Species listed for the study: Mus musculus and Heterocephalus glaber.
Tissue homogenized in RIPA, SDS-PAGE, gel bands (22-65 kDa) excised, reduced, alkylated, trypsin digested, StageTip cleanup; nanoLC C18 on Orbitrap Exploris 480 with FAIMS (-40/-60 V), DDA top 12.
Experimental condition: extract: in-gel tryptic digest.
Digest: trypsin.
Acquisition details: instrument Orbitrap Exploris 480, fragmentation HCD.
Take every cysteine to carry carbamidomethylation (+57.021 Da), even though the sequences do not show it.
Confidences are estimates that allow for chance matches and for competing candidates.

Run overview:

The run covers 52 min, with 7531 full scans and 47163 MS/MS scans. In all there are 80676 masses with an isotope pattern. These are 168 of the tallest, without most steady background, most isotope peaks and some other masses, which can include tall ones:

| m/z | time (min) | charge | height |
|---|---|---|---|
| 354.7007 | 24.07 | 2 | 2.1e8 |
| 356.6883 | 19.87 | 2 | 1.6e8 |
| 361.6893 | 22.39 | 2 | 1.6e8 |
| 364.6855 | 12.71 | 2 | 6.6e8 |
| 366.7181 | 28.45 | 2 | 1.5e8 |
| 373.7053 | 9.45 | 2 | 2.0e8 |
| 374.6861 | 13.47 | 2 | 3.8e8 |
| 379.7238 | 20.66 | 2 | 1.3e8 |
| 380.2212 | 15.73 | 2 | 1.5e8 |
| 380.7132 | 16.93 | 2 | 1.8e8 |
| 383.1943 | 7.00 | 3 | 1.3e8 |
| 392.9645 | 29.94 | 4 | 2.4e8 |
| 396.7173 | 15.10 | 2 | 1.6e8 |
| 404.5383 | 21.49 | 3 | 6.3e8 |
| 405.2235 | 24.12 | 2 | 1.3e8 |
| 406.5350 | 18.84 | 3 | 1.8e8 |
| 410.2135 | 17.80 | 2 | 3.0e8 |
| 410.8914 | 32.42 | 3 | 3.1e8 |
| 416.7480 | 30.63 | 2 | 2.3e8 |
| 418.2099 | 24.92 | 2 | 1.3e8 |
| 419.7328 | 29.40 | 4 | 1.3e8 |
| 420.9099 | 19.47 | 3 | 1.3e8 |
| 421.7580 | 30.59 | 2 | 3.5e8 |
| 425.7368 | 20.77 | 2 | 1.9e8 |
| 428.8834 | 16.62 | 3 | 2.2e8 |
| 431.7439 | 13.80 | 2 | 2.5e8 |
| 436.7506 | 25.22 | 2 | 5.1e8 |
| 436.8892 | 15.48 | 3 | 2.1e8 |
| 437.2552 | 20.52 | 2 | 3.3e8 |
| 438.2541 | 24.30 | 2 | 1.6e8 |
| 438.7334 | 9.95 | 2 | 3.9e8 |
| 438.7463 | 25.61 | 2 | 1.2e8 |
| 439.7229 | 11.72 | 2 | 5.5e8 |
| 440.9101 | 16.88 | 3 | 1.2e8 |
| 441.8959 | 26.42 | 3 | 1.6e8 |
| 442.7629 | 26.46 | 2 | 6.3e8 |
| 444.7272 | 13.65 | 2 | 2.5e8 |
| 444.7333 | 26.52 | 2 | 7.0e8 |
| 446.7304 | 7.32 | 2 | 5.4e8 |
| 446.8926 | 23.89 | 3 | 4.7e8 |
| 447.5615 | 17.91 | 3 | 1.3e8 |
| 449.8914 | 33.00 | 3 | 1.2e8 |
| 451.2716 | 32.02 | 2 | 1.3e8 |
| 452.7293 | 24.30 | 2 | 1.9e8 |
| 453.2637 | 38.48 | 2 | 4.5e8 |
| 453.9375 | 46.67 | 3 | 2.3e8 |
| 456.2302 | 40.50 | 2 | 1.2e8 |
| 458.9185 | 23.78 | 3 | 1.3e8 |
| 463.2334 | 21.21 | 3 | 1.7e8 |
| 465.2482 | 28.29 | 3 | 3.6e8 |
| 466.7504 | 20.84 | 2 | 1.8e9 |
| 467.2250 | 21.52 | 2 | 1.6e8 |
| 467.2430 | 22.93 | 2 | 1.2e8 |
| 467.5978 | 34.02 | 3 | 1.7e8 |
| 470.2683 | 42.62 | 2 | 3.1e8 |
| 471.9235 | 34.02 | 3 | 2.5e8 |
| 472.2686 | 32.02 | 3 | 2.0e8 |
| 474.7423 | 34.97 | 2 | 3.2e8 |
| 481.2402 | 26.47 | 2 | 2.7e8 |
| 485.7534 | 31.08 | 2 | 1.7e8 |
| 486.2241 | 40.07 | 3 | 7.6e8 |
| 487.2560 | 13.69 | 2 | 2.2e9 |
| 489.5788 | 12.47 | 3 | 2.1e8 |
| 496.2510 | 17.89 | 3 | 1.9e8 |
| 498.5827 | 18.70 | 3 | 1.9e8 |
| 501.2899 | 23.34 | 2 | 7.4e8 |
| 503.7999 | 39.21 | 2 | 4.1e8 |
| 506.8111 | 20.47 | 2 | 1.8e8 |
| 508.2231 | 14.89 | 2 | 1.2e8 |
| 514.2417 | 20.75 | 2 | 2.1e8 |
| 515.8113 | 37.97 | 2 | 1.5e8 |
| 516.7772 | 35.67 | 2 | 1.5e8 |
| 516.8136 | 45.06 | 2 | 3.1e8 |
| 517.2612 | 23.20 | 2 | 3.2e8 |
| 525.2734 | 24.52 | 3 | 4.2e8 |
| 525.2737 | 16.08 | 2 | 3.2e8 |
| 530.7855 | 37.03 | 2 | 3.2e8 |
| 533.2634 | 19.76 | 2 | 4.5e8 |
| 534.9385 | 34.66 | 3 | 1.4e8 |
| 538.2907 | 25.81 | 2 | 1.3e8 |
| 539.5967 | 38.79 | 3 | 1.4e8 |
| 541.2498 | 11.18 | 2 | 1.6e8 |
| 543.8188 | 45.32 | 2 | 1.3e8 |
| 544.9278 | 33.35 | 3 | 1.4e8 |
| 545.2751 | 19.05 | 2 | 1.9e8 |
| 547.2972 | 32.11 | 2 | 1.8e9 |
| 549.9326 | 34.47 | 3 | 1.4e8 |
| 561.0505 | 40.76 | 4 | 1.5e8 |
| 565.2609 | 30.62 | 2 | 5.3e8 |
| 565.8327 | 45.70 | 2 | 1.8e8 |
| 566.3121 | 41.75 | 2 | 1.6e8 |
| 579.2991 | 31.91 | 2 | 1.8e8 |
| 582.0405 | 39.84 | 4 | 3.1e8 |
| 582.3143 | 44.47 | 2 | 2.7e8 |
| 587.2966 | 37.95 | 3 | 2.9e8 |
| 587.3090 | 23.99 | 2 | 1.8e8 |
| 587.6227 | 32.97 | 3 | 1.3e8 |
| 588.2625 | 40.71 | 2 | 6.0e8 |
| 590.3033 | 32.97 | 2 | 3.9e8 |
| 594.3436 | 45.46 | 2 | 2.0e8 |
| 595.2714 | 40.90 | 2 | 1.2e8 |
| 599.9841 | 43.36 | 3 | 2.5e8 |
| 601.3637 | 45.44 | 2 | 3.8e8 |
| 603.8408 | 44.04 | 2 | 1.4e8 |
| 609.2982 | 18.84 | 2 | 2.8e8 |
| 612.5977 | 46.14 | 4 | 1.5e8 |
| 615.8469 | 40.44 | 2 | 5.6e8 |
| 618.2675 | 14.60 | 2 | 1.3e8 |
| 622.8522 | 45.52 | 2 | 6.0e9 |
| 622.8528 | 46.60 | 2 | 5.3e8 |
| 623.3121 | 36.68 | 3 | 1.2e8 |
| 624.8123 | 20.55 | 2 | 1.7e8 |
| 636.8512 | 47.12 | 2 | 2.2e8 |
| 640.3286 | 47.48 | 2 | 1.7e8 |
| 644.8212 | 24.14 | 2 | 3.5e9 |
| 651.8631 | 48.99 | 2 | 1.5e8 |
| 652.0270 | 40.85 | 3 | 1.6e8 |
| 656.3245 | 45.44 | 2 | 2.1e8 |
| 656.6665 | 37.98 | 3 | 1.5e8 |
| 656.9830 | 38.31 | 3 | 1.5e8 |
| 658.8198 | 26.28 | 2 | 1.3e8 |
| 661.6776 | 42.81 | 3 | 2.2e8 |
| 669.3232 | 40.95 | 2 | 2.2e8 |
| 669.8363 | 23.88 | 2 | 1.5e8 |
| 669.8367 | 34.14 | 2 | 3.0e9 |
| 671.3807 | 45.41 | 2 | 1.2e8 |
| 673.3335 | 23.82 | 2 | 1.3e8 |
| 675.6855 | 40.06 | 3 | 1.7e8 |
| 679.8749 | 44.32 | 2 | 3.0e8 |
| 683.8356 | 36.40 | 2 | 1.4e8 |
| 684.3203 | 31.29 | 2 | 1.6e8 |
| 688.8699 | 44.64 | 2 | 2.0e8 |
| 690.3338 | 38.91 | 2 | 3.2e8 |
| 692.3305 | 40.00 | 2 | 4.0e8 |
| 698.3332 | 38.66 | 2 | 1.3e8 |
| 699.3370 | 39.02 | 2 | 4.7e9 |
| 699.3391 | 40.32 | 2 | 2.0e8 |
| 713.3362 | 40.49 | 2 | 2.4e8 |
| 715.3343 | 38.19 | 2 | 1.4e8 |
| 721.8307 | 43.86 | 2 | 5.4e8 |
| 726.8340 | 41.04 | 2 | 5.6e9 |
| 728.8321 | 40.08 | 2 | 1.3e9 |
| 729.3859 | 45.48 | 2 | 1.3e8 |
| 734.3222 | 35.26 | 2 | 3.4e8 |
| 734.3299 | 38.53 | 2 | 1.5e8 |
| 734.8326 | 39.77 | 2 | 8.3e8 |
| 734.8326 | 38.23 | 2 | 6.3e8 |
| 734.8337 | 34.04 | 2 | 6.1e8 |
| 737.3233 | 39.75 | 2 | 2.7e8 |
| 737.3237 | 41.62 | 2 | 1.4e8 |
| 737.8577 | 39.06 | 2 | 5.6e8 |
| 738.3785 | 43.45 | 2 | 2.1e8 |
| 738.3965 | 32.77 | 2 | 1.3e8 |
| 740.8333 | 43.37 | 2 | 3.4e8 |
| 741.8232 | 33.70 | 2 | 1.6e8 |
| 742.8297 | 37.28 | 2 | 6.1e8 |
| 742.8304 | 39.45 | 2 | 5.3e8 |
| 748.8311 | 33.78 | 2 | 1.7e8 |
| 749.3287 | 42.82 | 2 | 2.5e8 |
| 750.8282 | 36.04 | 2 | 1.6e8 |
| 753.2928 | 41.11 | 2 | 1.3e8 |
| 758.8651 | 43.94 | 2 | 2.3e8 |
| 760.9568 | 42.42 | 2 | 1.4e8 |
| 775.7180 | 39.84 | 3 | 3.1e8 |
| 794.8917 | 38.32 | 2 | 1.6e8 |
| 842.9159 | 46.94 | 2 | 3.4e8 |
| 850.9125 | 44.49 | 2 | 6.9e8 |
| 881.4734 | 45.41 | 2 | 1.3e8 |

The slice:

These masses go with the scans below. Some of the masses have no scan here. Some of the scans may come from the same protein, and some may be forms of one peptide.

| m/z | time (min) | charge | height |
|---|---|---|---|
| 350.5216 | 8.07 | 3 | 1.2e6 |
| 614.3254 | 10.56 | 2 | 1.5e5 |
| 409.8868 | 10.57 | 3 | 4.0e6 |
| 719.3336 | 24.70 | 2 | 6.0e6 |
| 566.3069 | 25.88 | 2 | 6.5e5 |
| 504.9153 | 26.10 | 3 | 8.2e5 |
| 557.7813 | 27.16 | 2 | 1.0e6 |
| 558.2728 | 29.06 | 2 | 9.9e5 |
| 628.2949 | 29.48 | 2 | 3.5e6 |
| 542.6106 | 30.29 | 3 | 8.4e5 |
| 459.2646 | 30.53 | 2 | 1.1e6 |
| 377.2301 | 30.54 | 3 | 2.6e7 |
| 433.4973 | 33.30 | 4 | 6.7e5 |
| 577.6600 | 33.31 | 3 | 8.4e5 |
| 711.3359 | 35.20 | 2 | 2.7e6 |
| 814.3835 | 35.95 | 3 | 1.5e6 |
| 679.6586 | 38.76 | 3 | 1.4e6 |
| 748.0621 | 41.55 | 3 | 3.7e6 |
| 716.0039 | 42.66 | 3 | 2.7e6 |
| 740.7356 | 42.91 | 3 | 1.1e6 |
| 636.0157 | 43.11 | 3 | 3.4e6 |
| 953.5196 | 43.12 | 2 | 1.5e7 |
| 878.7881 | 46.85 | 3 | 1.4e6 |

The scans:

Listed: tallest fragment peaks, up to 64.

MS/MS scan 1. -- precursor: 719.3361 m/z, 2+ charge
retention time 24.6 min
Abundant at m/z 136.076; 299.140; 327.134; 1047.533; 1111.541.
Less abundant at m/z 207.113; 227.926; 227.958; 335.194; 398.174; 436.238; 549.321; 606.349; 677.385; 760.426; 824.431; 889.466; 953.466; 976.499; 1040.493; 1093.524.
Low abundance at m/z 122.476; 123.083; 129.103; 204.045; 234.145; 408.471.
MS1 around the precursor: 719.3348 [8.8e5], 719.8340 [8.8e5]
Peptide: YYASEM(ox)AGLTTSK
Estimated probability: 0.99
Other possibilities: n/a
Source protein: Short/branched chain specific acyl-CoA dehydrogenase, mitochondrial (ACADSB, A0A0P6JFP7, Heterocephalus glaber)
Identified fragments:
| m/z | ion |
|---|---|
| 299.140 | a2 |
| 136.076 | Imm-Y |
| 327.134 | b2 |
| 1047.533 | y11-CH4SO |
| 1111.541 | y11 |
| 1040.493 | y10 |
| 436.238 | y4 |
| 976.499 | y10-CH4SO |
| 606.349 | y6 |
| 677.385 | y7 |
| 824.431 | y8 |
| 760.426 | y8-CH4SO |
| 953.466 | y9 |
| 398.174 | b3 |
| 335.194 | y3 |
| 889.466 | y9-CH4SO |
| 549.321 | y5 |
| 1093.524 | y11-H2O |
| 234.145 | y2 |
| 129.103 | y1-H2O |

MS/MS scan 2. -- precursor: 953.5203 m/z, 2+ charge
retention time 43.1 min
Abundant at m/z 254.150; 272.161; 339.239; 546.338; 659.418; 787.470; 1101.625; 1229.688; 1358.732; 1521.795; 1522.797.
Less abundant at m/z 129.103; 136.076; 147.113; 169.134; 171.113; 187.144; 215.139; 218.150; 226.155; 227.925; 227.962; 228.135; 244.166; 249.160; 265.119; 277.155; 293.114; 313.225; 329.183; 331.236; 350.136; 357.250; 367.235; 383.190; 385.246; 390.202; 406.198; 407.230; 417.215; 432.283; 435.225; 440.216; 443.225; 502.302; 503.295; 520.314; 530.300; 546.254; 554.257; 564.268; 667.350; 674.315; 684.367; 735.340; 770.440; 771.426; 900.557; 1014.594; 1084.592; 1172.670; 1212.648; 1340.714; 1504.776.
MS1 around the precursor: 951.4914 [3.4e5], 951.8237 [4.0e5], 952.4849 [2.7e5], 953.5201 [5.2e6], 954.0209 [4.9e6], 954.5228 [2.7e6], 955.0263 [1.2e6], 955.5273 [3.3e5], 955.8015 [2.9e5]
Peptide: IGTIYEGASNIQLNTIAK
Estimated probability: 0.99
Other possibilities: n/a
Source protein: Short/branched chain specific acyl-CoA dehydrogenase, mitochondrial (ACADSB, A0A0P6JFP7, Heterocephalus glaber)
Identified fragments:
| m/z | ion |
|---|---|
| 1229.688 | y12 |
| 272.161 | b3 |
| 254.150 | b3-H2O |
| 1358.732 | y13 |
| 1101.625 | y10 |
| 1522.797 | y14 isotope |
| 1521.795 | y14 |
| 787.470 | y7 |
| 367.235 | b4-H2O |
| 218.150 | y2 |
| 357.250 | a4 |
| 136.076 | Imm-Y |
| 1172.670 | y11 |
| 187.144 | int. TI-CO |
| 435.225 | int. GTIY |
| 1014.594 | y9 |
| 900.557 | y8 |
| 293.114 | int. YE |
| 432.283 | y4 |
| 171.113 | b2 |
| 277.155 | int. IY |
| 249.160 | int. IY-CO |
| 1340.714 | y13-H2O |
| 350.136 | int. YEG |
| 770.440 | y7-NH3 |
| 530.300 | b5-H2O |
| 406.198 | int. IYE |
| 147.113 | y1 |
| 385.246 | b4 |
| 331.236 | y3 |
| 129.103 | y1-H2O |
| 228.135 | int. NI |
| 443.225 | int. SNIQ |
| 244.166 | a3 |
| 215.139 | int. TI |
| 329.183 | int. LNT |
| 1504.776 | y14-NH3 |
| 265.119 | int. YE-CO |
| 313.225 | y3-H2O |

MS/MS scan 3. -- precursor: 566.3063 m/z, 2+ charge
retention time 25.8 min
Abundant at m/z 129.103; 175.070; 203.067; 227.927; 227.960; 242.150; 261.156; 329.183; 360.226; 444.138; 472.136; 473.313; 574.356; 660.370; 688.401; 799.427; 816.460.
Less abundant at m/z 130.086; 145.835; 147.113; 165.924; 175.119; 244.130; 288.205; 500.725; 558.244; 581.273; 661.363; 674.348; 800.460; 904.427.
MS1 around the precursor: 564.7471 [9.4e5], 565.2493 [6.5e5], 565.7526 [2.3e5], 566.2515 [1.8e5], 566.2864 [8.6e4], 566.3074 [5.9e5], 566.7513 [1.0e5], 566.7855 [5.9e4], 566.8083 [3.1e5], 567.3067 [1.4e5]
Peptide: SDLQNTIVNK
Estimated probability: 0.99
Other possibilities: n/a
Source protein: Short/branched chain specific acyl-CoA dehydrogenase, mitochondrial (ACADSB, A0A0P6JFP7, Heterocephalus glaber)
Identified fragments:
| m/z | ion |
|---|---|
| 688.401 | y6 |
| 261.156 | y2 |
| 360.226 | y3 |
| 816.460 | y7 |
| 574.356 | y5 |
| 799.427 | y7-NH3 |
| 242.150 | int. LQ |
| 129.103 | y1-H2O |
| 203.067 | b2 |
| 329.183 | int. NTI |
| 175.070 | a2 |
| 473.313 | y4 |
| 558.244 | b5 |
| 147.113 | y1 |
| 244.130 | y2-NH3 |
| 130.086 | y1-NH3 |

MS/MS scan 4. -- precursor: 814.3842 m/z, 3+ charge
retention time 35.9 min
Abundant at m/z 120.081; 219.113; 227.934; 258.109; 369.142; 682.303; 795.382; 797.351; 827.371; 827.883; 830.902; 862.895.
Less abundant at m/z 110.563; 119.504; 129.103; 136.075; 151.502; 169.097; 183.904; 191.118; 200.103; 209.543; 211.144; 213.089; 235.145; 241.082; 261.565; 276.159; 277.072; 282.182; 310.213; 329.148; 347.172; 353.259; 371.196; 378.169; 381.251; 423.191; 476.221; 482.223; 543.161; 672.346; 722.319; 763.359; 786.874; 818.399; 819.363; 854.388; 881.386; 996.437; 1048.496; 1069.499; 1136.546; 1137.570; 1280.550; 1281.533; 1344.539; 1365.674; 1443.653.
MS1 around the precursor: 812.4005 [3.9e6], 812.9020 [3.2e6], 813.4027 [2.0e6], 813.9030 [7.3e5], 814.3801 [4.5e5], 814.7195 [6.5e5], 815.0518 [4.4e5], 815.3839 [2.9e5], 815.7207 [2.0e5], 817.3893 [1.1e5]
Peptide: FAQEQIAPLVSNM(ox)DENSKM(ox)EK
Estimated probability: 0.99
Other possibilities: n/a
Source protein: Short/branched chain specific acyl-CoA dehydrogenase, mitochondrial (ACADSB, A0A0P6JFP7, Heterocephalus glaber)
Identified fragments:
| m/z | ion |
|---|---|
| 827.371 | y14^2 |
| 795.382 | y14-CH4SO^2 |
| 120.081 | Imm-F |
| 862.895 | y15^2 |
| 830.902 | y15-CH4SO^2 |
| 219.113 | b2 |
| 1280.550 | y11-CH4SO |
| 1344.539 | y11 |
| 347.172 | b3 |
| 191.118 | a2 |
| 996.437 | y8 |
| 423.191 | y3 |
| 282.182 | int. IAP |
| 854.388 | y15-NH3^2 |
| 722.319 | y12^2 |
| 881.386 | y7 |
| 310.213 | int. PLV |
| 476.221 | b4 |
| 129.103 | y1-H2O |
| 329.148 | int. AQE |
| 371.196 | int. EQI |
| 381.251 | int. APLV |
| 276.159 | y2 |

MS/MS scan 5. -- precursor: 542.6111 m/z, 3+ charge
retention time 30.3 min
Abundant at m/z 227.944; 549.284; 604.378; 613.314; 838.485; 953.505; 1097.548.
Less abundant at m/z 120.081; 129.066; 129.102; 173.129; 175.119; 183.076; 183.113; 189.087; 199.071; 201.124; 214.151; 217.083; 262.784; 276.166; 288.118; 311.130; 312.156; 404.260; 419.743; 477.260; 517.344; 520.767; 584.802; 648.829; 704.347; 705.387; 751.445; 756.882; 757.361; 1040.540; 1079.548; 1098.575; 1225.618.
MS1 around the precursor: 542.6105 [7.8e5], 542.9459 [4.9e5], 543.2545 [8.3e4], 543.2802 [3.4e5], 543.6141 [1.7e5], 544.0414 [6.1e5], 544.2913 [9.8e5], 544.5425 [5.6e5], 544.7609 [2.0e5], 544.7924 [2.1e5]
Peptide: LSEAGAGSDSFSLKTR
Estimated probability: 0.99
Other possibilities: n/a
Source protein: Short/branched chain specific acyl-CoA dehydrogenase, mitochondrial (ACADSB, A0A0P6JFP7, Heterocephalus glaber)
Identified fragments:
| m/z | ion |
|---|---|
| 549.284 | y10^2 |
| 838.485 | y7 |
| 1097.548 | y10 |
| 604.378 | y5 |
| 613.314 | y12^2 |
| 953.505 | y8 |
| 584.802 | y11^2 |
| 648.829 | y13^2 |
| 173.129 | a2 |
| 201.124 | b2 |
| 751.445 | y6 |
| 183.113 | b2-H2O |
| 312.156 | b3-H2O |
| 404.260 | y3 |
| 120.081 | Imm-F |
| 217.083 | int. SE |
| 1040.540 | y9 |
| 189.087 | int. SE-CO |
| 1225.618 | y12 |
| 276.166 | y2 |
| 520.767 | y9^2 |
| 175.119 | y1 |
| 129.066 | int. AG |
| 477.260 | y8^2 |
| 517.344 | y4 |
| 419.743 | y7^2 |
| 199.071 | int. SE-H2O |
| 704.347 | y14-H2O^2 |
| 288.118 | int. SEA |
| 1079.548 | y10-H2O |

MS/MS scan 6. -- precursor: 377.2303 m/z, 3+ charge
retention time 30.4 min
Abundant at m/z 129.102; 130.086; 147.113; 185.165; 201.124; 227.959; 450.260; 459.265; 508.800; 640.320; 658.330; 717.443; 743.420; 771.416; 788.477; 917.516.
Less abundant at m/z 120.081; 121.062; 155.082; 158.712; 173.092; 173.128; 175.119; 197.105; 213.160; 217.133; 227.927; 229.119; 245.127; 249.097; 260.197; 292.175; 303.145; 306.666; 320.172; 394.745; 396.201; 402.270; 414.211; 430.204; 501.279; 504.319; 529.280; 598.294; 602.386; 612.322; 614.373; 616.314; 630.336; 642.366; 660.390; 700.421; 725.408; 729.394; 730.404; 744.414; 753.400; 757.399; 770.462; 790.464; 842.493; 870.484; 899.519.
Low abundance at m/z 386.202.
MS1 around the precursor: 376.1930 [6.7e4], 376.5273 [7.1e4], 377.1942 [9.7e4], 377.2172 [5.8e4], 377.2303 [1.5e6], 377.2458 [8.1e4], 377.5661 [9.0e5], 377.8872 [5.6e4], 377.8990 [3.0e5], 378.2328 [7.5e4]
Peptide: LVEAGRPFIK
Estimated probability: 0.99
Other possibilities: n/a
Source protein: Short/branched chain specific acyl-CoA dehydrogenase, mitochondrial (ACADSB, A0A0P6JFP7, Heterocephalus glaber)
Identified fragments:
| m/z | ion |
|---|---|
| 185.165 | a2 |
| 788.477 | y7 |
| 147.113 | y1 |
| 459.265 | y8^2 |
| 450.260 | y8-H2O^2 |
| 917.516 | y8 |
| 130.086 | y1-NH3 |
| 129.102 | y1-H2O |
| 717.443 | y6 |
| 508.800 | y9^2 |
| 201.124 | int. VE-CO |
| 394.745 | y7^2 |
| 260.197 | y2 |
| 213.160 | b2 |
| 217.133 | int. PF-CO |
| 229.119 | int. VE |
| 504.319 | y4 |
| 870.484 | b8 |
| 120.081 | Imm-F |
| 414.211 | int. EAGR |
| 842.493 | a8 |
| 700.421 | y6-NH3 |
| 899.519 | y8-H2O |
| 245.127 | int. PF |
Likely also present: ERSGVSLAALK [z=3] - y4 402.270, b4 430.204, y6 602.386, b7 729.394

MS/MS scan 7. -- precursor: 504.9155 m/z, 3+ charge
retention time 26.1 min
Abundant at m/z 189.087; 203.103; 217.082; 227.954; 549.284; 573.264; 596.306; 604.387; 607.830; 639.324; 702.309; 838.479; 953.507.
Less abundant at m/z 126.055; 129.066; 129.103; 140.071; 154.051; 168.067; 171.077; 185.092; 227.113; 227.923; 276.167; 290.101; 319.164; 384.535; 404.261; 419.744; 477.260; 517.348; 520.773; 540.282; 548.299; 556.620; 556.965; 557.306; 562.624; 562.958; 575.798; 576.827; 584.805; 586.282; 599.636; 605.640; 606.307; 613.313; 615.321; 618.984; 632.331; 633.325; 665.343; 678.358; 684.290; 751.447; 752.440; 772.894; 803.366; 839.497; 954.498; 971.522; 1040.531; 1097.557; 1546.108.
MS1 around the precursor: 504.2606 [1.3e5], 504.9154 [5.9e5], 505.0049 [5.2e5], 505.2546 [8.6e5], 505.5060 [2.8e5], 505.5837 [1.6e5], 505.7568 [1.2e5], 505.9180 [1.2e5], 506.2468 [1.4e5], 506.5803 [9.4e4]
Compared with scan 5, this peptide measures about 113.09 Da lighter. Recurring here: scan 5's y8, y8^2, y9, y9^2, y10, y10^2, y11^2 and y12^2.
Peptide: SEAGAGSDSFSLKTR
Estimated probability: 0.99
Other possibilities: n/a
Source protein: Short/branched chain specific acyl-CoA dehydrogenase, mitochondrial (ACADSB, A0A0P6JFP7, Heterocephalus glaber)
Identified fragments:
| m/z | ion |
|---|---|
| 189.087 | a2 |
| 217.082 | b2 |
| 549.284 | y10^2 |
| 838.479 | y7 |
| 953.507 | y8 |
| 613.313 | y12^2 |
| 584.805 | y11^2 |
| 751.447 | y6 |
| 1097.557 | y10 |
| 1040.531 | y9 |
| 520.773 | y9^2 |
| 419.744 | y7^2 |
| 517.348 | y4 |
| 404.261 | y3 |
| 540.282 | y10-H2O^2 |
| 276.167 | y2 |
| 477.260 | y8^2 |
| 290.101 | int. SDS |
| 575.798 | y11-H2O^2 |

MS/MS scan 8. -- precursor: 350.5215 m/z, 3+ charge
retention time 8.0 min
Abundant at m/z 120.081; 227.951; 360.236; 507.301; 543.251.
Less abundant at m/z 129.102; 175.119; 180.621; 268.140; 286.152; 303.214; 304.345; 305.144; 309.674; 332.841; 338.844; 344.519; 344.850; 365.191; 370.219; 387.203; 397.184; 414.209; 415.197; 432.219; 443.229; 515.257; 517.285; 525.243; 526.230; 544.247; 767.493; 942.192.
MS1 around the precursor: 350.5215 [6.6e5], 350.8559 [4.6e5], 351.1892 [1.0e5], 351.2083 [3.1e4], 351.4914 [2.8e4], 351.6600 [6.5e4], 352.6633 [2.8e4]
Peptide: EREQFGKR
Estimated probability: 0.99
Other possibilities: n/a
Source protein: Short/branched chain specific acyl-CoA dehydrogenase, mitochondrial (ACADSB, A0A0P6JFP7, Heterocephalus glaber)
Identified fragments:
| m/z | ion |
|---|---|
| 360.236 | y3 |
| 120.081 | Imm-F |
| 543.251 | b4 |
| 507.301 | y4 |
| 414.209 | int. REQ |
| 175.119 | y1 |
| 415.197 | b3 |
| 397.184 | b3-H2O |
| 515.257 | a4 |
| 344.850 | p-NH3^3 |
| 344.519 | p-H2O^3 |
| 303.214 | y2 |
| 525.243 | b4-H2O |
| 286.152 | b2 |
| 268.140 | b2-H2O |
| 309.674 | y5-NH3^2 |
| 387.203 | a3 |
| 180.621 | y3^2 |
| 526.230 | b4-NH3 |

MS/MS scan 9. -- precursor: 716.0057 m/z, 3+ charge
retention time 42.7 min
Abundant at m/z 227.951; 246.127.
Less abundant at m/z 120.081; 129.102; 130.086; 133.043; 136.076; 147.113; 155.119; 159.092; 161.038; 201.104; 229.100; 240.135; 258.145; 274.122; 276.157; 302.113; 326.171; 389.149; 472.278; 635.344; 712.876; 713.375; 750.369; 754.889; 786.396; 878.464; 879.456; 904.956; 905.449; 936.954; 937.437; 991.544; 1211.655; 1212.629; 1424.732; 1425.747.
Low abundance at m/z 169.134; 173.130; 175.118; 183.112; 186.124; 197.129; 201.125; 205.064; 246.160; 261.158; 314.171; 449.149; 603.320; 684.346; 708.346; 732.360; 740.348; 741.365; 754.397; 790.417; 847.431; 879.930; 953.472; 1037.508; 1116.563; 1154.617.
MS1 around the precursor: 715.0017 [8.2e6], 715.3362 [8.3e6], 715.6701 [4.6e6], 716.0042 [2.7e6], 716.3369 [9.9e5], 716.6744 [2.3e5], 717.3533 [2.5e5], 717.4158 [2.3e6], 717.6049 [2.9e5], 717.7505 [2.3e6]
Peptide: CIDWM(ox)GGVGYIKDYPVEK
Estimated probability: 0.99
Other possibilities: n/a
Source protein: Short/branched chain specific acyl-CoA dehydrogenase, mitochondrial (ACADSB, A0A0P6JFP7, Heterocephalus glaber)
Identified fragments:
| m/z | ion |
|---|---|
| 246.127 | a2 |
| 389.149 | b3 |
| 472.278 | y4 |
| 129.102 | y1-H2O |
| 635.344 | y5 |
| 274.122 | b2 |
| 878.464 | y7 |
| 276.157 | y2 |
| 133.043 | a1 |
| 750.369 | y6 |
| 258.145 | y2-H2O |
| 147.113 | y1 |
| 991.544 | y8 |
| 713.375 | y13^2 isotope |
| 136.076 | Imm-Y |
| 712.876 | y13^2 |
| 786.396 | y14^2 |
| 1425.747 | y13 isotope |
| 159.092 | Imm-W |
| 936.954 | y16^2 |
| 1424.732 | y13 |
| 302.113 | int. DW |
| 130.086 | y1-NH3 |
| 326.171 | int. PVE |
| 754.397 | y14-CH4SO^2 |
| 732.360 | y6-H2O |
| 197.129 | int. PV |
| 169.134 | int. PV-CO |
| 1154.617 | y9 |
| 449.149 | int. DWM(ox) |
| 205.064 | int. M(ox)G |

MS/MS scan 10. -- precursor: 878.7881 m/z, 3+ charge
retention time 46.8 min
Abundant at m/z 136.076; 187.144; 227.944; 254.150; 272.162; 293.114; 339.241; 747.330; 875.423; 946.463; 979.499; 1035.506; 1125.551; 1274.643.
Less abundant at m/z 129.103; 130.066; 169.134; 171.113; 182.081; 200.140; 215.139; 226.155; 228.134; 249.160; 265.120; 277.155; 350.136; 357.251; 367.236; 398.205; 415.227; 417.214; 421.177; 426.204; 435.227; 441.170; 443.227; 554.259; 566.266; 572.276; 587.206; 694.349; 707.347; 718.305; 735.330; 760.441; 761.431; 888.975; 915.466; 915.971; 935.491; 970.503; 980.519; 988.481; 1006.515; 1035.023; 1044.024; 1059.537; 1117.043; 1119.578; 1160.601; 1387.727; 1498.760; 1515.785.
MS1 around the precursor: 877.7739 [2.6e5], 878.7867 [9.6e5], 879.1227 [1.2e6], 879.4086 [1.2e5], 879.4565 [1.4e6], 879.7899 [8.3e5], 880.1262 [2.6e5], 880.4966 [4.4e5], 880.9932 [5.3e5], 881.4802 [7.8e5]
Against scan 2, the neutral mass is about 728.32 Da heavier. Shared peaks include scan 2's b2 and b3. Shifted by that mass: that scan's y1 to 875.423 (y7 here), y2 to 946.463 (y8 here), y3 to 1059.537 (y9 here), y4 to 1160.601 (y10 here), y7 to 1515.785 (y13 here).
Peptide: IGTIYEGASNIQLNTIAKHIDAEY
Estimated probability: 0.99
Other possibilities: n/a
Source protein: Short/branched chain specific acyl-CoA dehydrogenase, mitochondrial (ACADSB, A0A0P6JFP7, Heterocephalus glaber)
Identified fragments:
| m/z | ion |
|---|---|
| 254.150 | b3-H2O |
| 272.162 | b3 |
| 946.463 | y8 |
| 1125.551 | y20^2 |
| 136.076 | Imm-Y |
| 187.144 | int. TI-CO |
| 1274.643 | y11 |
| 875.423 | y7 |
| 979.499 | y18^2 |
| 293.114 | y2-H2O |
| 1035.506 | y19-NH3^2 |
| 747.330 | y6 |
| 1160.601 | y10 |
| 1387.727 | y12 |
| 1044.024 | y19^2 |
| 1515.785 | y13 |
| 367.236 | b4-H2O |
| 171.113 | b2 |
| 1035.023 | y19-H2O^2 |
| 1498.760 | y13-NH3 |
| 1059.537 | y9 |
| 1117.043 | y20-NH3^2 |
| 249.160 | int. IY-CO |
| 935.491 | b18-H2O^2 |
| 228.134 | int. NI |
| 277.155 | int. IY |
| 435.227 | int. GTIY |
| 443.227 | int. SNIQ |
| 215.139 | int. TI |
| 915.971 | y16^2 isotope |
| 988.481 | b10-H2O |
| 572.276 | y10-NH3^2 |
| 182.081 | y1 |
| 915.466 | y16^2 |
| 970.503 | y18-H2O^2 |
| 1119.578 | b11 |
| 200.140 | int. AK |
| 350.136 | int. YEG |

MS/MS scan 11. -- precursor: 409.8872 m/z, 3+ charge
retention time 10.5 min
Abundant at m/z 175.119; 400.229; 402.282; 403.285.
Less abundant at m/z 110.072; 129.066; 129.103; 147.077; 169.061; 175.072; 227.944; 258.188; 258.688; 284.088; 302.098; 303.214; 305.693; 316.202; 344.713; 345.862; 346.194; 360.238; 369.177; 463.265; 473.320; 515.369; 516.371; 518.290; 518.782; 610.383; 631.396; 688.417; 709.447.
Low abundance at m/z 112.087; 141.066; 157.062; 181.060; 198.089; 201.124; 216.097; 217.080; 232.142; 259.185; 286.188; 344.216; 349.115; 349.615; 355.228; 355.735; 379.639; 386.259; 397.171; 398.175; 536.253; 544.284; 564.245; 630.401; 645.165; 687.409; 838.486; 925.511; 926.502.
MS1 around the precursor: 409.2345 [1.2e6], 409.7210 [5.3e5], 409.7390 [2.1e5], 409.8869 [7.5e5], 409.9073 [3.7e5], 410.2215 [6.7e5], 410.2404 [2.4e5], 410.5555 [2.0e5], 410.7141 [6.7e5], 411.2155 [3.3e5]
Peptide: SSQSEVHLKGR
Estimated probability: 0.99
Other possibilities: n/a
Source protein: Short/branched chain specific acyl-CoA dehydrogenase, mitochondrial (ACADSB, A0A0P6JFP7, Heterocephalus glaber)
Identified fragments:
| m/z | ion |
|---|---|
| 175.119 | y1 |
| 463.265 | y8^2 |
| 518.782 | y9-NH3^2 |
| 473.320 | y4 |
| 610.383 | y5 |
| 305.693 | y5^2 |
| 360.238 | y3 |
| 147.077 | a2 |
| 518.290 | y9-H2O^2 |
| 110.072 | Imm-H |
| 175.072 | b2 |
| 709.447 | y6 |
| 355.228 | y6^2 |
| 232.142 | y2 |
| 925.511 | y8 |
| 838.486 | y7 |
| 112.087 | Imm-R-NH3 |
| 157.062 | b2-H2O |

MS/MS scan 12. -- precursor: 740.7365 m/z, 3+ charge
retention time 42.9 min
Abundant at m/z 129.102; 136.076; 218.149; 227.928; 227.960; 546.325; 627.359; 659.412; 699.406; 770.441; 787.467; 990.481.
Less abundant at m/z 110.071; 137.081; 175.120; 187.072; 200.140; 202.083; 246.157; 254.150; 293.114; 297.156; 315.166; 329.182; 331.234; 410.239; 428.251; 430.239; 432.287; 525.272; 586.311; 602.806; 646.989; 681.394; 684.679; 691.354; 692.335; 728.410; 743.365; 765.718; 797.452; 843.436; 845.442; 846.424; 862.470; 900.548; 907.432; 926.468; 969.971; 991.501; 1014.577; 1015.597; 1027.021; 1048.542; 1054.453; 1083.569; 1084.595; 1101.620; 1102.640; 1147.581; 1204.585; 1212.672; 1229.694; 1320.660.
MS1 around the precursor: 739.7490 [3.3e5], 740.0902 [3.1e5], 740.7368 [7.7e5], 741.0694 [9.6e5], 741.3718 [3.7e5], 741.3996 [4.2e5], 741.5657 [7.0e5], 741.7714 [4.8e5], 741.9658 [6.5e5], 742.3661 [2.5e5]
Compared with scan 2, the neutral mass is about 314.16 Da heavier. Recurring here: that scan's y2, y3, y4, y7, y8, y9, y10 and y12. Shifted by that mass: scan 2's b3 to 586.311 (b6 here), b4 to 699.406 (b7 here).
Peptide: DAKIGTIYEGASNIQLNTIAK
Estimated probability: 0.99
Other possibilities: n/a
Source protein: Short/branched chain specific acyl-CoA dehydrogenase, mitochondrial (ACADSB, A0A0P6JFP7, Heterocephalus glaber)
Identified fragments:
| m/z | ion |
|---|---|
| 136.076 | Imm-Y |
| 787.467 | y7 |
| 659.412 | y6 |
| 129.102 | y1-H2O |
| 699.406 | b7 |
| 770.441 | y7-NH3 |
| 218.149 | y2 |
| 546.325 | y5 |
| 900.548 | y8 |
| 428.251 | b4 |
| 862.470 | b8 |
| 681.394 | b7-H2O |
| 1014.577 | y9 |
| 315.166 | b3 |
| 202.083 | int. SN |
| 331.234 | y3 |
| 1101.620 | y10 |
| 200.140 | y2-H2O |
| 586.311 | b6 |
| 1229.694 | y12 |
| 432.287 | y4 |
| 1084.595 | y10-NH3 |
| 1320.660 | b13 |
| 187.072 | b2 |
| 1048.542 | b10 |
| 329.182 | int. LNT |
| 845.442 | b8-NH3 |
| 410.239 | b4-H2O |
| 293.114 | int. YE |
| 1212.672 | y12-NH3 |
| 991.501 | b9 |
| 137.081 | Imm-Y isotope |
| 297.156 | b3-H2O |

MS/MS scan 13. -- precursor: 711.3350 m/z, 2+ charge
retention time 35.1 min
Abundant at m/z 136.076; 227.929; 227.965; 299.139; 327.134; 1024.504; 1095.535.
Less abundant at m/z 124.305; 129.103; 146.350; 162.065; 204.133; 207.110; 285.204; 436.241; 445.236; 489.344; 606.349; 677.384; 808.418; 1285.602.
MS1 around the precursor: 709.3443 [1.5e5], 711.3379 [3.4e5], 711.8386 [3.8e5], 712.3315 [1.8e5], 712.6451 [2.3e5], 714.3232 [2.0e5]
Compared with scan 1, the neutral mass is about 16.00 Da lighter. Shared peaks include that scan's b2, y4, y6 and y7. Shifted by that mass: that scan's y8 to 808.418, y10 to 1024.504, y11 to 1095.535.
Peptide: YYASEMAGLTTSK
Estimated probability: 0.99
Other possibilities: n/a
Source protein: Short/branched chain specific acyl-CoA dehydrogenase, mitochondrial (ACADSB, A0A0P6JFP7, Heterocephalus glaber)
Identified fragments:
| m/z | ion |
|---|---|
| 299.139 | a2 |
| 136.076 | Imm-Y |
| 1095.535 | y11 |
| 327.134 | b2 |
| 1024.504 | y10 |
| 677.384 | y7 |
| 606.349 | y6 |
| 436.241 | y4 |
| 129.103 | y1-H2O |
| 808.418 | y8 |

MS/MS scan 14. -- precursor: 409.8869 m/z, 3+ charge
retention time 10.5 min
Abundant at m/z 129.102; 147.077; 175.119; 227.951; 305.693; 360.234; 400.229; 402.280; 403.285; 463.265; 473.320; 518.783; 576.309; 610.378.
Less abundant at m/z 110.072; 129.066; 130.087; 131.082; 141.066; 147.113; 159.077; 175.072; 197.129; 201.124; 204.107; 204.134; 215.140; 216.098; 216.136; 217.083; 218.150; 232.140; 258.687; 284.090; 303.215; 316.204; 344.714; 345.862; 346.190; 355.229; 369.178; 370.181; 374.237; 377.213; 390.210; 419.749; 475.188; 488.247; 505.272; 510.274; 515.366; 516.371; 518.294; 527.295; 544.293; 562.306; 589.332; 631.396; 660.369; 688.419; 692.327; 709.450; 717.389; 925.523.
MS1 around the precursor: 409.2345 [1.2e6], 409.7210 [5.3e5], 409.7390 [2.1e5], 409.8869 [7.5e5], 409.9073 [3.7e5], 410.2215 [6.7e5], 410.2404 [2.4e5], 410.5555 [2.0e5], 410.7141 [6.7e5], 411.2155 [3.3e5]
Same precursor as scan 11 and at about the same time. Recurring here: that scan's y3, y4, y5, y5^2, y6, y6^2, y8 and y8^2.
Peptide: SSQSEVHLKGR
Estimated probability: 0.99
Other possibilities: n/a
Source protein: Short/branched chain specific acyl-CoA dehydrogenase, mitochondrial (ACADSB, A0A0P6JFP7, Heterocephalus glaber)
Identified fragments:
| m/z | ion |
|---|---|
| 463.265 | y8^2 |
| 518.783 | y9-NH3^2 |
| 473.320 | y4 |
| 610.378 | y5 |
| 305.693 | y5^2 |
| 360.234 | y3 |
| 175.119 | y1 |
| 147.077 | a2 |
| 518.294 | y9-H2O^2 |
| 355.229 | y6^2 |
| 175.072 | b2 |
| 110.072 | Imm-H |
| 709.450 | y6 |
| 419.749 | y7^2 |
| 925.523 | y8 |
| 232.140 | y2 |
| 527.295 | y9^2 |

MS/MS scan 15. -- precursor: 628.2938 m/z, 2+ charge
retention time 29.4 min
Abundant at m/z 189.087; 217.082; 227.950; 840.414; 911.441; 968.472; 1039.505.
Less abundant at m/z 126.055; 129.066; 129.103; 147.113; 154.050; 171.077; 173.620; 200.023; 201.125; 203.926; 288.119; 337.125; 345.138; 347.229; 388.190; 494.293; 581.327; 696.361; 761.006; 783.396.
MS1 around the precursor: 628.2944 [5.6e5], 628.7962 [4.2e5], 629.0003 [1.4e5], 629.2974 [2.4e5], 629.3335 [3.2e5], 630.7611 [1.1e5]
Against scan 7, the neutral mass is about 257.15 Da lighter. Shared peaks include that scan's b2. Shifted by that mass: that scan's y3 to 147.113 (y1 here), y6 to 494.293 (y4 here), y7 to 581.327 (y5 here), y8 to 696.361 (y6 here), y9 to 783.396 (y7 here).
Peptide: SEAGAGSDSFSLK
Estimated probability: 0.99
Other possibilities: n/a
Source protein: Short/branched chain specific acyl-CoA dehydrogenase, mitochondrial (ACADSB, A0A0P6JFP7, Heterocephalus glaber)
Identified fragments:
| m/z | ion |
|---|---|
| 217.082 | b2 |
| 840.414 | y8 |
| 189.087 | a2 |
| 968.472 | y10 |
| 1039.505 | y11 |
| 911.441 | y9 |
| 581.327 | y5 |
| 347.229 | y3 |
| 783.396 | y7 |
| 288.119 | b3 |
| 129.103 | y1-H2O |
| 696.361 | y6 |
| 147.113 | y1 |
| 129.066 | int. AG |
| 494.293 | y4 |
| 201.125 | int. SL |
| 345.138 | b4 |

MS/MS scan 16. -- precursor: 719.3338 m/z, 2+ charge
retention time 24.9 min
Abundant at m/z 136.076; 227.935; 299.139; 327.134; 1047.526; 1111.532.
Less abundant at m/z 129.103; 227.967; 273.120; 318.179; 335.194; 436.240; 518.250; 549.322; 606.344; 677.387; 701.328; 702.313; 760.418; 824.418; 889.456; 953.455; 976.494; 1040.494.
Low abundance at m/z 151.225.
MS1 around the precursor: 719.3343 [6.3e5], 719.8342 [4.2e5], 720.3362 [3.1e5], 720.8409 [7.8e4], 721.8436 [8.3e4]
The same precursor as scan 1 and at about the same time. Shared peaks include scan 1's y4, y5, y6, y7, y8, y9, y10 and y11.
Peptide: YYASEM(ox)AGLTTSK
Estimated probability: 0.99
Other possibilities: n/a
Source protein: Short/branched chain specific acyl-CoA dehydrogenase, mitochondrial (ACADSB, A0A0P6JFP7, Heterocephalus glaber)
Identified fragments:
| m/z | ion |
|---|---|
| 299.139 | a2 |
| 136.076 | Imm-Y |
| 1047.526 | y11-CH4SO |
| 327.134 | b2 |
| 1111.532 | y11 |
| 1040.494 | y10 |
| 606.344 | y6 |
| 824.418 | y8 |
| 436.240 | y4 |
| 976.494 | y10-CH4SO |
| 677.387 | y7 |
| 760.418 | y8-CH4SO |
| 335.194 | y3 |
| 953.455 | y9 |
| 549.322 | y5 |
| 129.103 | y1-H2O |

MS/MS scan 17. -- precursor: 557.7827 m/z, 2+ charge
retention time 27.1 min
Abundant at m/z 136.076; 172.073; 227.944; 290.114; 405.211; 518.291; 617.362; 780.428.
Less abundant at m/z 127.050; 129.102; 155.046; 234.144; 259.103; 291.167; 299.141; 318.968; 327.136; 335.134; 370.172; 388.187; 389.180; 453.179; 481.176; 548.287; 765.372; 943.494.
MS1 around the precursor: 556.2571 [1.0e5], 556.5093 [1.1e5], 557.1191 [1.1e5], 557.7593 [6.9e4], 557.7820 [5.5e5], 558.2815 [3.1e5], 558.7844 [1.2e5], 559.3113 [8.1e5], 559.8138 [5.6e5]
Peptide: GNYYVINGSK
Estimated probability: 0.75
Other possibilities: GNYYVLNGSK - 0.25
Source protein: Short/branched chain specific acyl-CoA dehydrogenase, mitochondrial (ACADSB, A0A0P6JFP7, Heterocephalus glaber)
Identified fragments (first sequence):
| m/z | ion |
|---|---|
| 136.076 | Imm-Y |
| 617.362 | y6 |
| 780.428 | y7 |
| 518.291 | y5 |
| 405.211 | y4 |
| 172.073 | b2 |
| 291.167 | y3 |
| 299.141 | int. YY-CO |
| 335.134 | b3 |
| 129.102 | y1-H2O |
| 943.494 | y8 |
| 155.046 | b2-NH3 |
| 327.136 | int. YY |
| 234.144 | y2 |
| 481.176 | b4-NH3 |
| 388.187 | y4-NH3 |
| 259.103 | int. NGS |

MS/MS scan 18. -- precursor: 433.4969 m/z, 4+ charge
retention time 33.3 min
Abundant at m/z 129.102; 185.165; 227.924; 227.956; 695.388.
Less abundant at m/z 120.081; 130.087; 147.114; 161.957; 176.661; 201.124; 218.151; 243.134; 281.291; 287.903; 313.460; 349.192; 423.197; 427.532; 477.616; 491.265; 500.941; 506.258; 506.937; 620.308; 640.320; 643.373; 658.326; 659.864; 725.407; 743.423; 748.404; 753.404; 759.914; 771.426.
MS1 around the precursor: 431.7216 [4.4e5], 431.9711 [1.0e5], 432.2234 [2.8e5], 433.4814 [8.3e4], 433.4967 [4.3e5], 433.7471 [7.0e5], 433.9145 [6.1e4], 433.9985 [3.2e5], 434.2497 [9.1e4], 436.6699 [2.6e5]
Against scan 6, the neutral mass is about 601.29 Da heavier. Shared peaks include scan 6's y1. Moved by the same mass, divided by the ion's charge: that scan's y7^2 to 695.388 (y13^2 here), y8^2 to 759.914 (y14^2 here).
Peptide: LVEAGRPFIKEAAMAK
Estimated probability: 0.99
Other possibilities: n/a
Source protein: Short/branched chain specific acyl-CoA dehydrogenase, mitochondrial (ACADSB, A0A0P6JFP7, Heterocephalus glaber)
Identified fragments:
| m/z | ion |
|---|---|
| 185.165 | a2 |
| 129.102 | y1-H2O |
| 695.388 | y13^2 |
| 620.308 | y6 |
| 147.114 | y1 |
| 201.124 | y2-NH3 |
| 491.265 | y5 |
| 759.914 | y14^2 |
| 130.087 | y1-NH3 |
| 120.081 | Imm-F |
| 218.151 | y2 |
| 748.404 | y7 |
| 506.937 | y14^3 |
| 659.864 | y12^2 |
| 349.192 | y3 |

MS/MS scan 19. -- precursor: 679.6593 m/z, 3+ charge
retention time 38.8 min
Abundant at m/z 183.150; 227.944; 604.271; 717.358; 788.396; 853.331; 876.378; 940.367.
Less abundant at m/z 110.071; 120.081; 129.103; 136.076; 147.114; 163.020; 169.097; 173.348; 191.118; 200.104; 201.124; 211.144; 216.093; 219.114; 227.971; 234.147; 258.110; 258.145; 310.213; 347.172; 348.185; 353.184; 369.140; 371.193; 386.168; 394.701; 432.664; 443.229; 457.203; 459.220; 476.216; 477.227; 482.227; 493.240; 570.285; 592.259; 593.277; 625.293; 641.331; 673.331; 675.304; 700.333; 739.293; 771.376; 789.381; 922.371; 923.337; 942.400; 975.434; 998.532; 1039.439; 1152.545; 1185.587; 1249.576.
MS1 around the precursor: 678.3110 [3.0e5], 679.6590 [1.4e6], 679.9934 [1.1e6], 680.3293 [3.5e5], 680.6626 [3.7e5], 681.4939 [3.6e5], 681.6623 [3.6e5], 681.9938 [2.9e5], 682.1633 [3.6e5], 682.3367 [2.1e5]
Relative to scan 4, the neutral mass is about 404.17 Da lighter. The peaks in common include that scan's b2, b3 and b4. Shifted by that mass, divided by the ion's charge: scan 4's y8 to 592.259 (y5 here), y11 to 940.367 (y8 here), y14^2 to 625.293 (y11^2 here).
Peptide: FAQEQIAPLVSNM(ox)DENSK
Estimated probability: 0.99
Other possibilities: n/a
Source protein: Short/branched chain specific acyl-CoA dehydrogenase, mitochondrial (ACADSB, A0A0P6JFP7, Heterocephalus glaber)
Identified fragments:
| m/z | ion |
|---|---|
| 940.367 | y8 |
| 788.396 | b7 |
| 604.271 | b5 |
| 717.358 | b6 |
| 183.150 | int. PL-CO |
| 853.331 | y7 |
| 211.144 | int. PL |
| 1249.576 | y11 |
| 129.103 | y1-H2O |
| 120.081 | Imm-F |
| 1039.439 | y9 |
| 592.259 | y5 |
| 739.293 | y6 |
| 477.227 | y4 |
| 347.172 | b3 |
| 191.118 | a2 |
| 476.216 | b4 |
| 975.434 | y9-CH4SO |
| 348.185 | y3 |
| 386.168 | int. QEQ |
| 310.213 | int. PLV |
| 258.110 | int. QE |
| 625.293 | y11^2 |
| 200.104 | int. AQ |
| 234.147 | y2 |
| 923.337 | y8-NH3 |
| 700.333 | b6-NH3 |
| 353.184 | int. EQI-H2O |
| 459.220 | y4-H2O |
| 219.114 | b2 |
| 457.203 | int. AQEQ |
| 771.376 | b7-NH3 |
| 371.193 | int. EQI |
| 998.532 | b9 |
| 169.097 | int. AP |
| 147.114 | y1 |

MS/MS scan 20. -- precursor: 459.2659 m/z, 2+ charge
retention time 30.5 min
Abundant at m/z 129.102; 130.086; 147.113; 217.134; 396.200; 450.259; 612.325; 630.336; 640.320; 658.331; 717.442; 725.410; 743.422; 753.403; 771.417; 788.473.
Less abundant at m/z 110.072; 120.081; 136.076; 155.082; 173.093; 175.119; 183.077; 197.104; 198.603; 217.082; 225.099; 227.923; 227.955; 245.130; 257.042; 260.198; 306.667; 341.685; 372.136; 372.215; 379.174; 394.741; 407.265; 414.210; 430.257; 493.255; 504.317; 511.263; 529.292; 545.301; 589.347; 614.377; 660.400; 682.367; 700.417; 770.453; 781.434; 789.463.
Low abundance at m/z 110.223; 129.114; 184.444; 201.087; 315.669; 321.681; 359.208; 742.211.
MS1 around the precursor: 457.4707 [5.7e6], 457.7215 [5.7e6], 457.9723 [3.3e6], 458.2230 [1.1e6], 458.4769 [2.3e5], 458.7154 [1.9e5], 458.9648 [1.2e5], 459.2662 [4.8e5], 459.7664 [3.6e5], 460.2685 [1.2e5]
Compared with scan 6, this peptide measures about 212.15 Da lighter. The two peak together, so the shorter may have broken off the longer in the ion source. Shared peaks include that scan's y1, y2, y4, y6, y7 and y7^2. Shifted by that mass: scan 6's b8 to 658.331 (b6 here).
Peptide: EAGRPFIK
Estimated probability: 0.99
Other possibilities: n/a
Source protein: Short/branched chain specific acyl-CoA dehydrogenase, mitochondrial (ACADSB, A0A0P6JFP7, Heterocephalus glaber)
Identified fragments:
| m/z | ion |
|---|---|
| 658.331 | b6 |
| 743.422 | a7 |
| 640.320 | b6-H2O |
| 396.200 | b4-H2O |
| 450.259 | p-H2O^2 |
| 147.113 | y1 |
| 130.086 | y1-NH3 |
| 129.102 | y1-H2O |
| 771.417 | b7 |
| 717.442 | y6 |
| 788.473 | y7 |
| 217.134 | int. PF-CO |
| 630.336 | a6 |
| 753.403 | b7-H2O |
| 173.093 | a2 |
| 394.741 | y7^2 |
| 260.198 | y2 |
| 414.210 | b4 |
| 504.317 | y4 |
| 183.077 | b2-H2O |
| 120.081 | Imm-F |
| 700.417 | y6-NH3 |
| 245.130 | int. PF |
| 493.255 | b5-H2O |
| 511.263 | b5 |
| 198.603 | b4-H2O^2 |
| 407.265 | y3 |
| 201.087 | b2 |
| 129.114 | Imm-R |

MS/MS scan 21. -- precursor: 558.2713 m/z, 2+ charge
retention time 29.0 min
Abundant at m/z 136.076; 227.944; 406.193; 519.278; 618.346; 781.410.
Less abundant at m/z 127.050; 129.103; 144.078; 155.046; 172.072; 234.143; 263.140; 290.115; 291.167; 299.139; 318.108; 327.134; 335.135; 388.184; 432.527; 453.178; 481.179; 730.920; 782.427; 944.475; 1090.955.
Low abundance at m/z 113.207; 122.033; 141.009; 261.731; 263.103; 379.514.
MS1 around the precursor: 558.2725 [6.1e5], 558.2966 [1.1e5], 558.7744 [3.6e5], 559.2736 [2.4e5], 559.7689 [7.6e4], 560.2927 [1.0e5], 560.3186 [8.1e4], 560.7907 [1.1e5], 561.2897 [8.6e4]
Peptide: GNYYVIN(deam)GSK
Estimated probability: 0.85
Other possibilities: GNYYVLN(deam)GSK - 0.10
Source protein: Short/branched chain specific acyl-CoA dehydrogenase, mitochondrial (ACADSB, A0A0P6JFP7, Heterocephalus glaber)
Identified fragments (first sequence):
| m/z | ion |
|---|---|
| 406.193 | y4 |
| 136.076 | Imm-Y |
| 618.346 | y6 |
| 519.278 | y5 |
| 781.410 | y7 |
| 291.167 | y3 |
| 172.072 | b2 |
| 299.139 | int. YY-CO |
| 944.475 | y8 |
| 129.103 | y1-H2O |
| 335.135 | b3 |
| 155.046 | b2-NH3 |
| 327.134 | int. YY |
| 263.140 | int. YV |
| 388.184 | y4-H2O |
| 234.143 | y2 |
| 144.078 | a2 |
| 318.108 | b3-NH3 |

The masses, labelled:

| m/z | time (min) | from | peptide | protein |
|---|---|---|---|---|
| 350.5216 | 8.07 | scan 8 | EREQFGKR | ACADSB |
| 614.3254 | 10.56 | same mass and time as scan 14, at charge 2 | SSQSEVHLKGR | ACADSB |
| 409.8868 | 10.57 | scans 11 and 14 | SSQSEVHLKGR | ACADSB |
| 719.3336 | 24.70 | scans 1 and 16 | YYASEM(ox)AGLTTSK | ACADSB |
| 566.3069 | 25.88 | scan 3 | SDLQNTIVNK | ACADSB |
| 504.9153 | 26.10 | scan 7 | SEAGAGSDSFSLKTR | ACADSB |
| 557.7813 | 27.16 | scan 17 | GNYYVINGSK (I or L uncertain) | ACADSB |
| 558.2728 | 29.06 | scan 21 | GNYYVIN(deam)GSK | ACADSB |
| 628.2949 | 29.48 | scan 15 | SEAGAGSDSFSLK | ACADSB |
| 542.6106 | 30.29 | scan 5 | LSEAGAGSDSFSLKTR | ACADSB |
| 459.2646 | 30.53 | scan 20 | EAGRPFIK | ACADSB |
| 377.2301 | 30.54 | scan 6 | LVEAGRPFIK | ACADSB |
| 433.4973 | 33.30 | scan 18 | LVEAGRPFIKEAAMAK | ACADSB |
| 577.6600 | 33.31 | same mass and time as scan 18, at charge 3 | LVEAGRPFIKEAAMAK | ACADSB |
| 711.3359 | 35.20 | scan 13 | YYASEMAGLTTSK | ACADSB |
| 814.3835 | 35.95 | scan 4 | FAQEQIAPLVSNM(ox)DENSKM(ox)EK | ACADSB |
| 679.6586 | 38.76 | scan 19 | FAQEQIAPLVSNM(ox)DENSK | ACADSB |
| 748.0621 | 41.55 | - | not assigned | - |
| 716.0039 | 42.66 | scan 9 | CIDWM(ox)GGVGYIKDYPVEK | ACADSB |
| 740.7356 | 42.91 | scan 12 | DAKIGTIYEGASNIQLNTIAK | ACADSB |
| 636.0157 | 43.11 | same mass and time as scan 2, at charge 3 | IGTIYEGASNIQLNTIAK | ACADSB |
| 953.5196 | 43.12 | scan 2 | IGTIYEGASNIQLNTIAK | ACADSB |
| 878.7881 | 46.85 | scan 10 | IGTIYEGASNIQLNTIAKHIDAEY | ACADSB |

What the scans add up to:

- Scans 1, 2, 3, 4, 5, 6, 7, 8, 9, 10, 11, 12, 13, 14, 15, 16, 17, 18, 19, 20 and 21: 17 peptides of Short/branched chain specific acyl-CoA dehydrogenase, mitochondrial (ACADSB, A0A0P6JFP7, Heterocephalus glaber). These scans cover residues 35-45, 71-91, 139-148, 176-191, 196-205, 318-325, 356-402 and 406-432 of its 432 residues.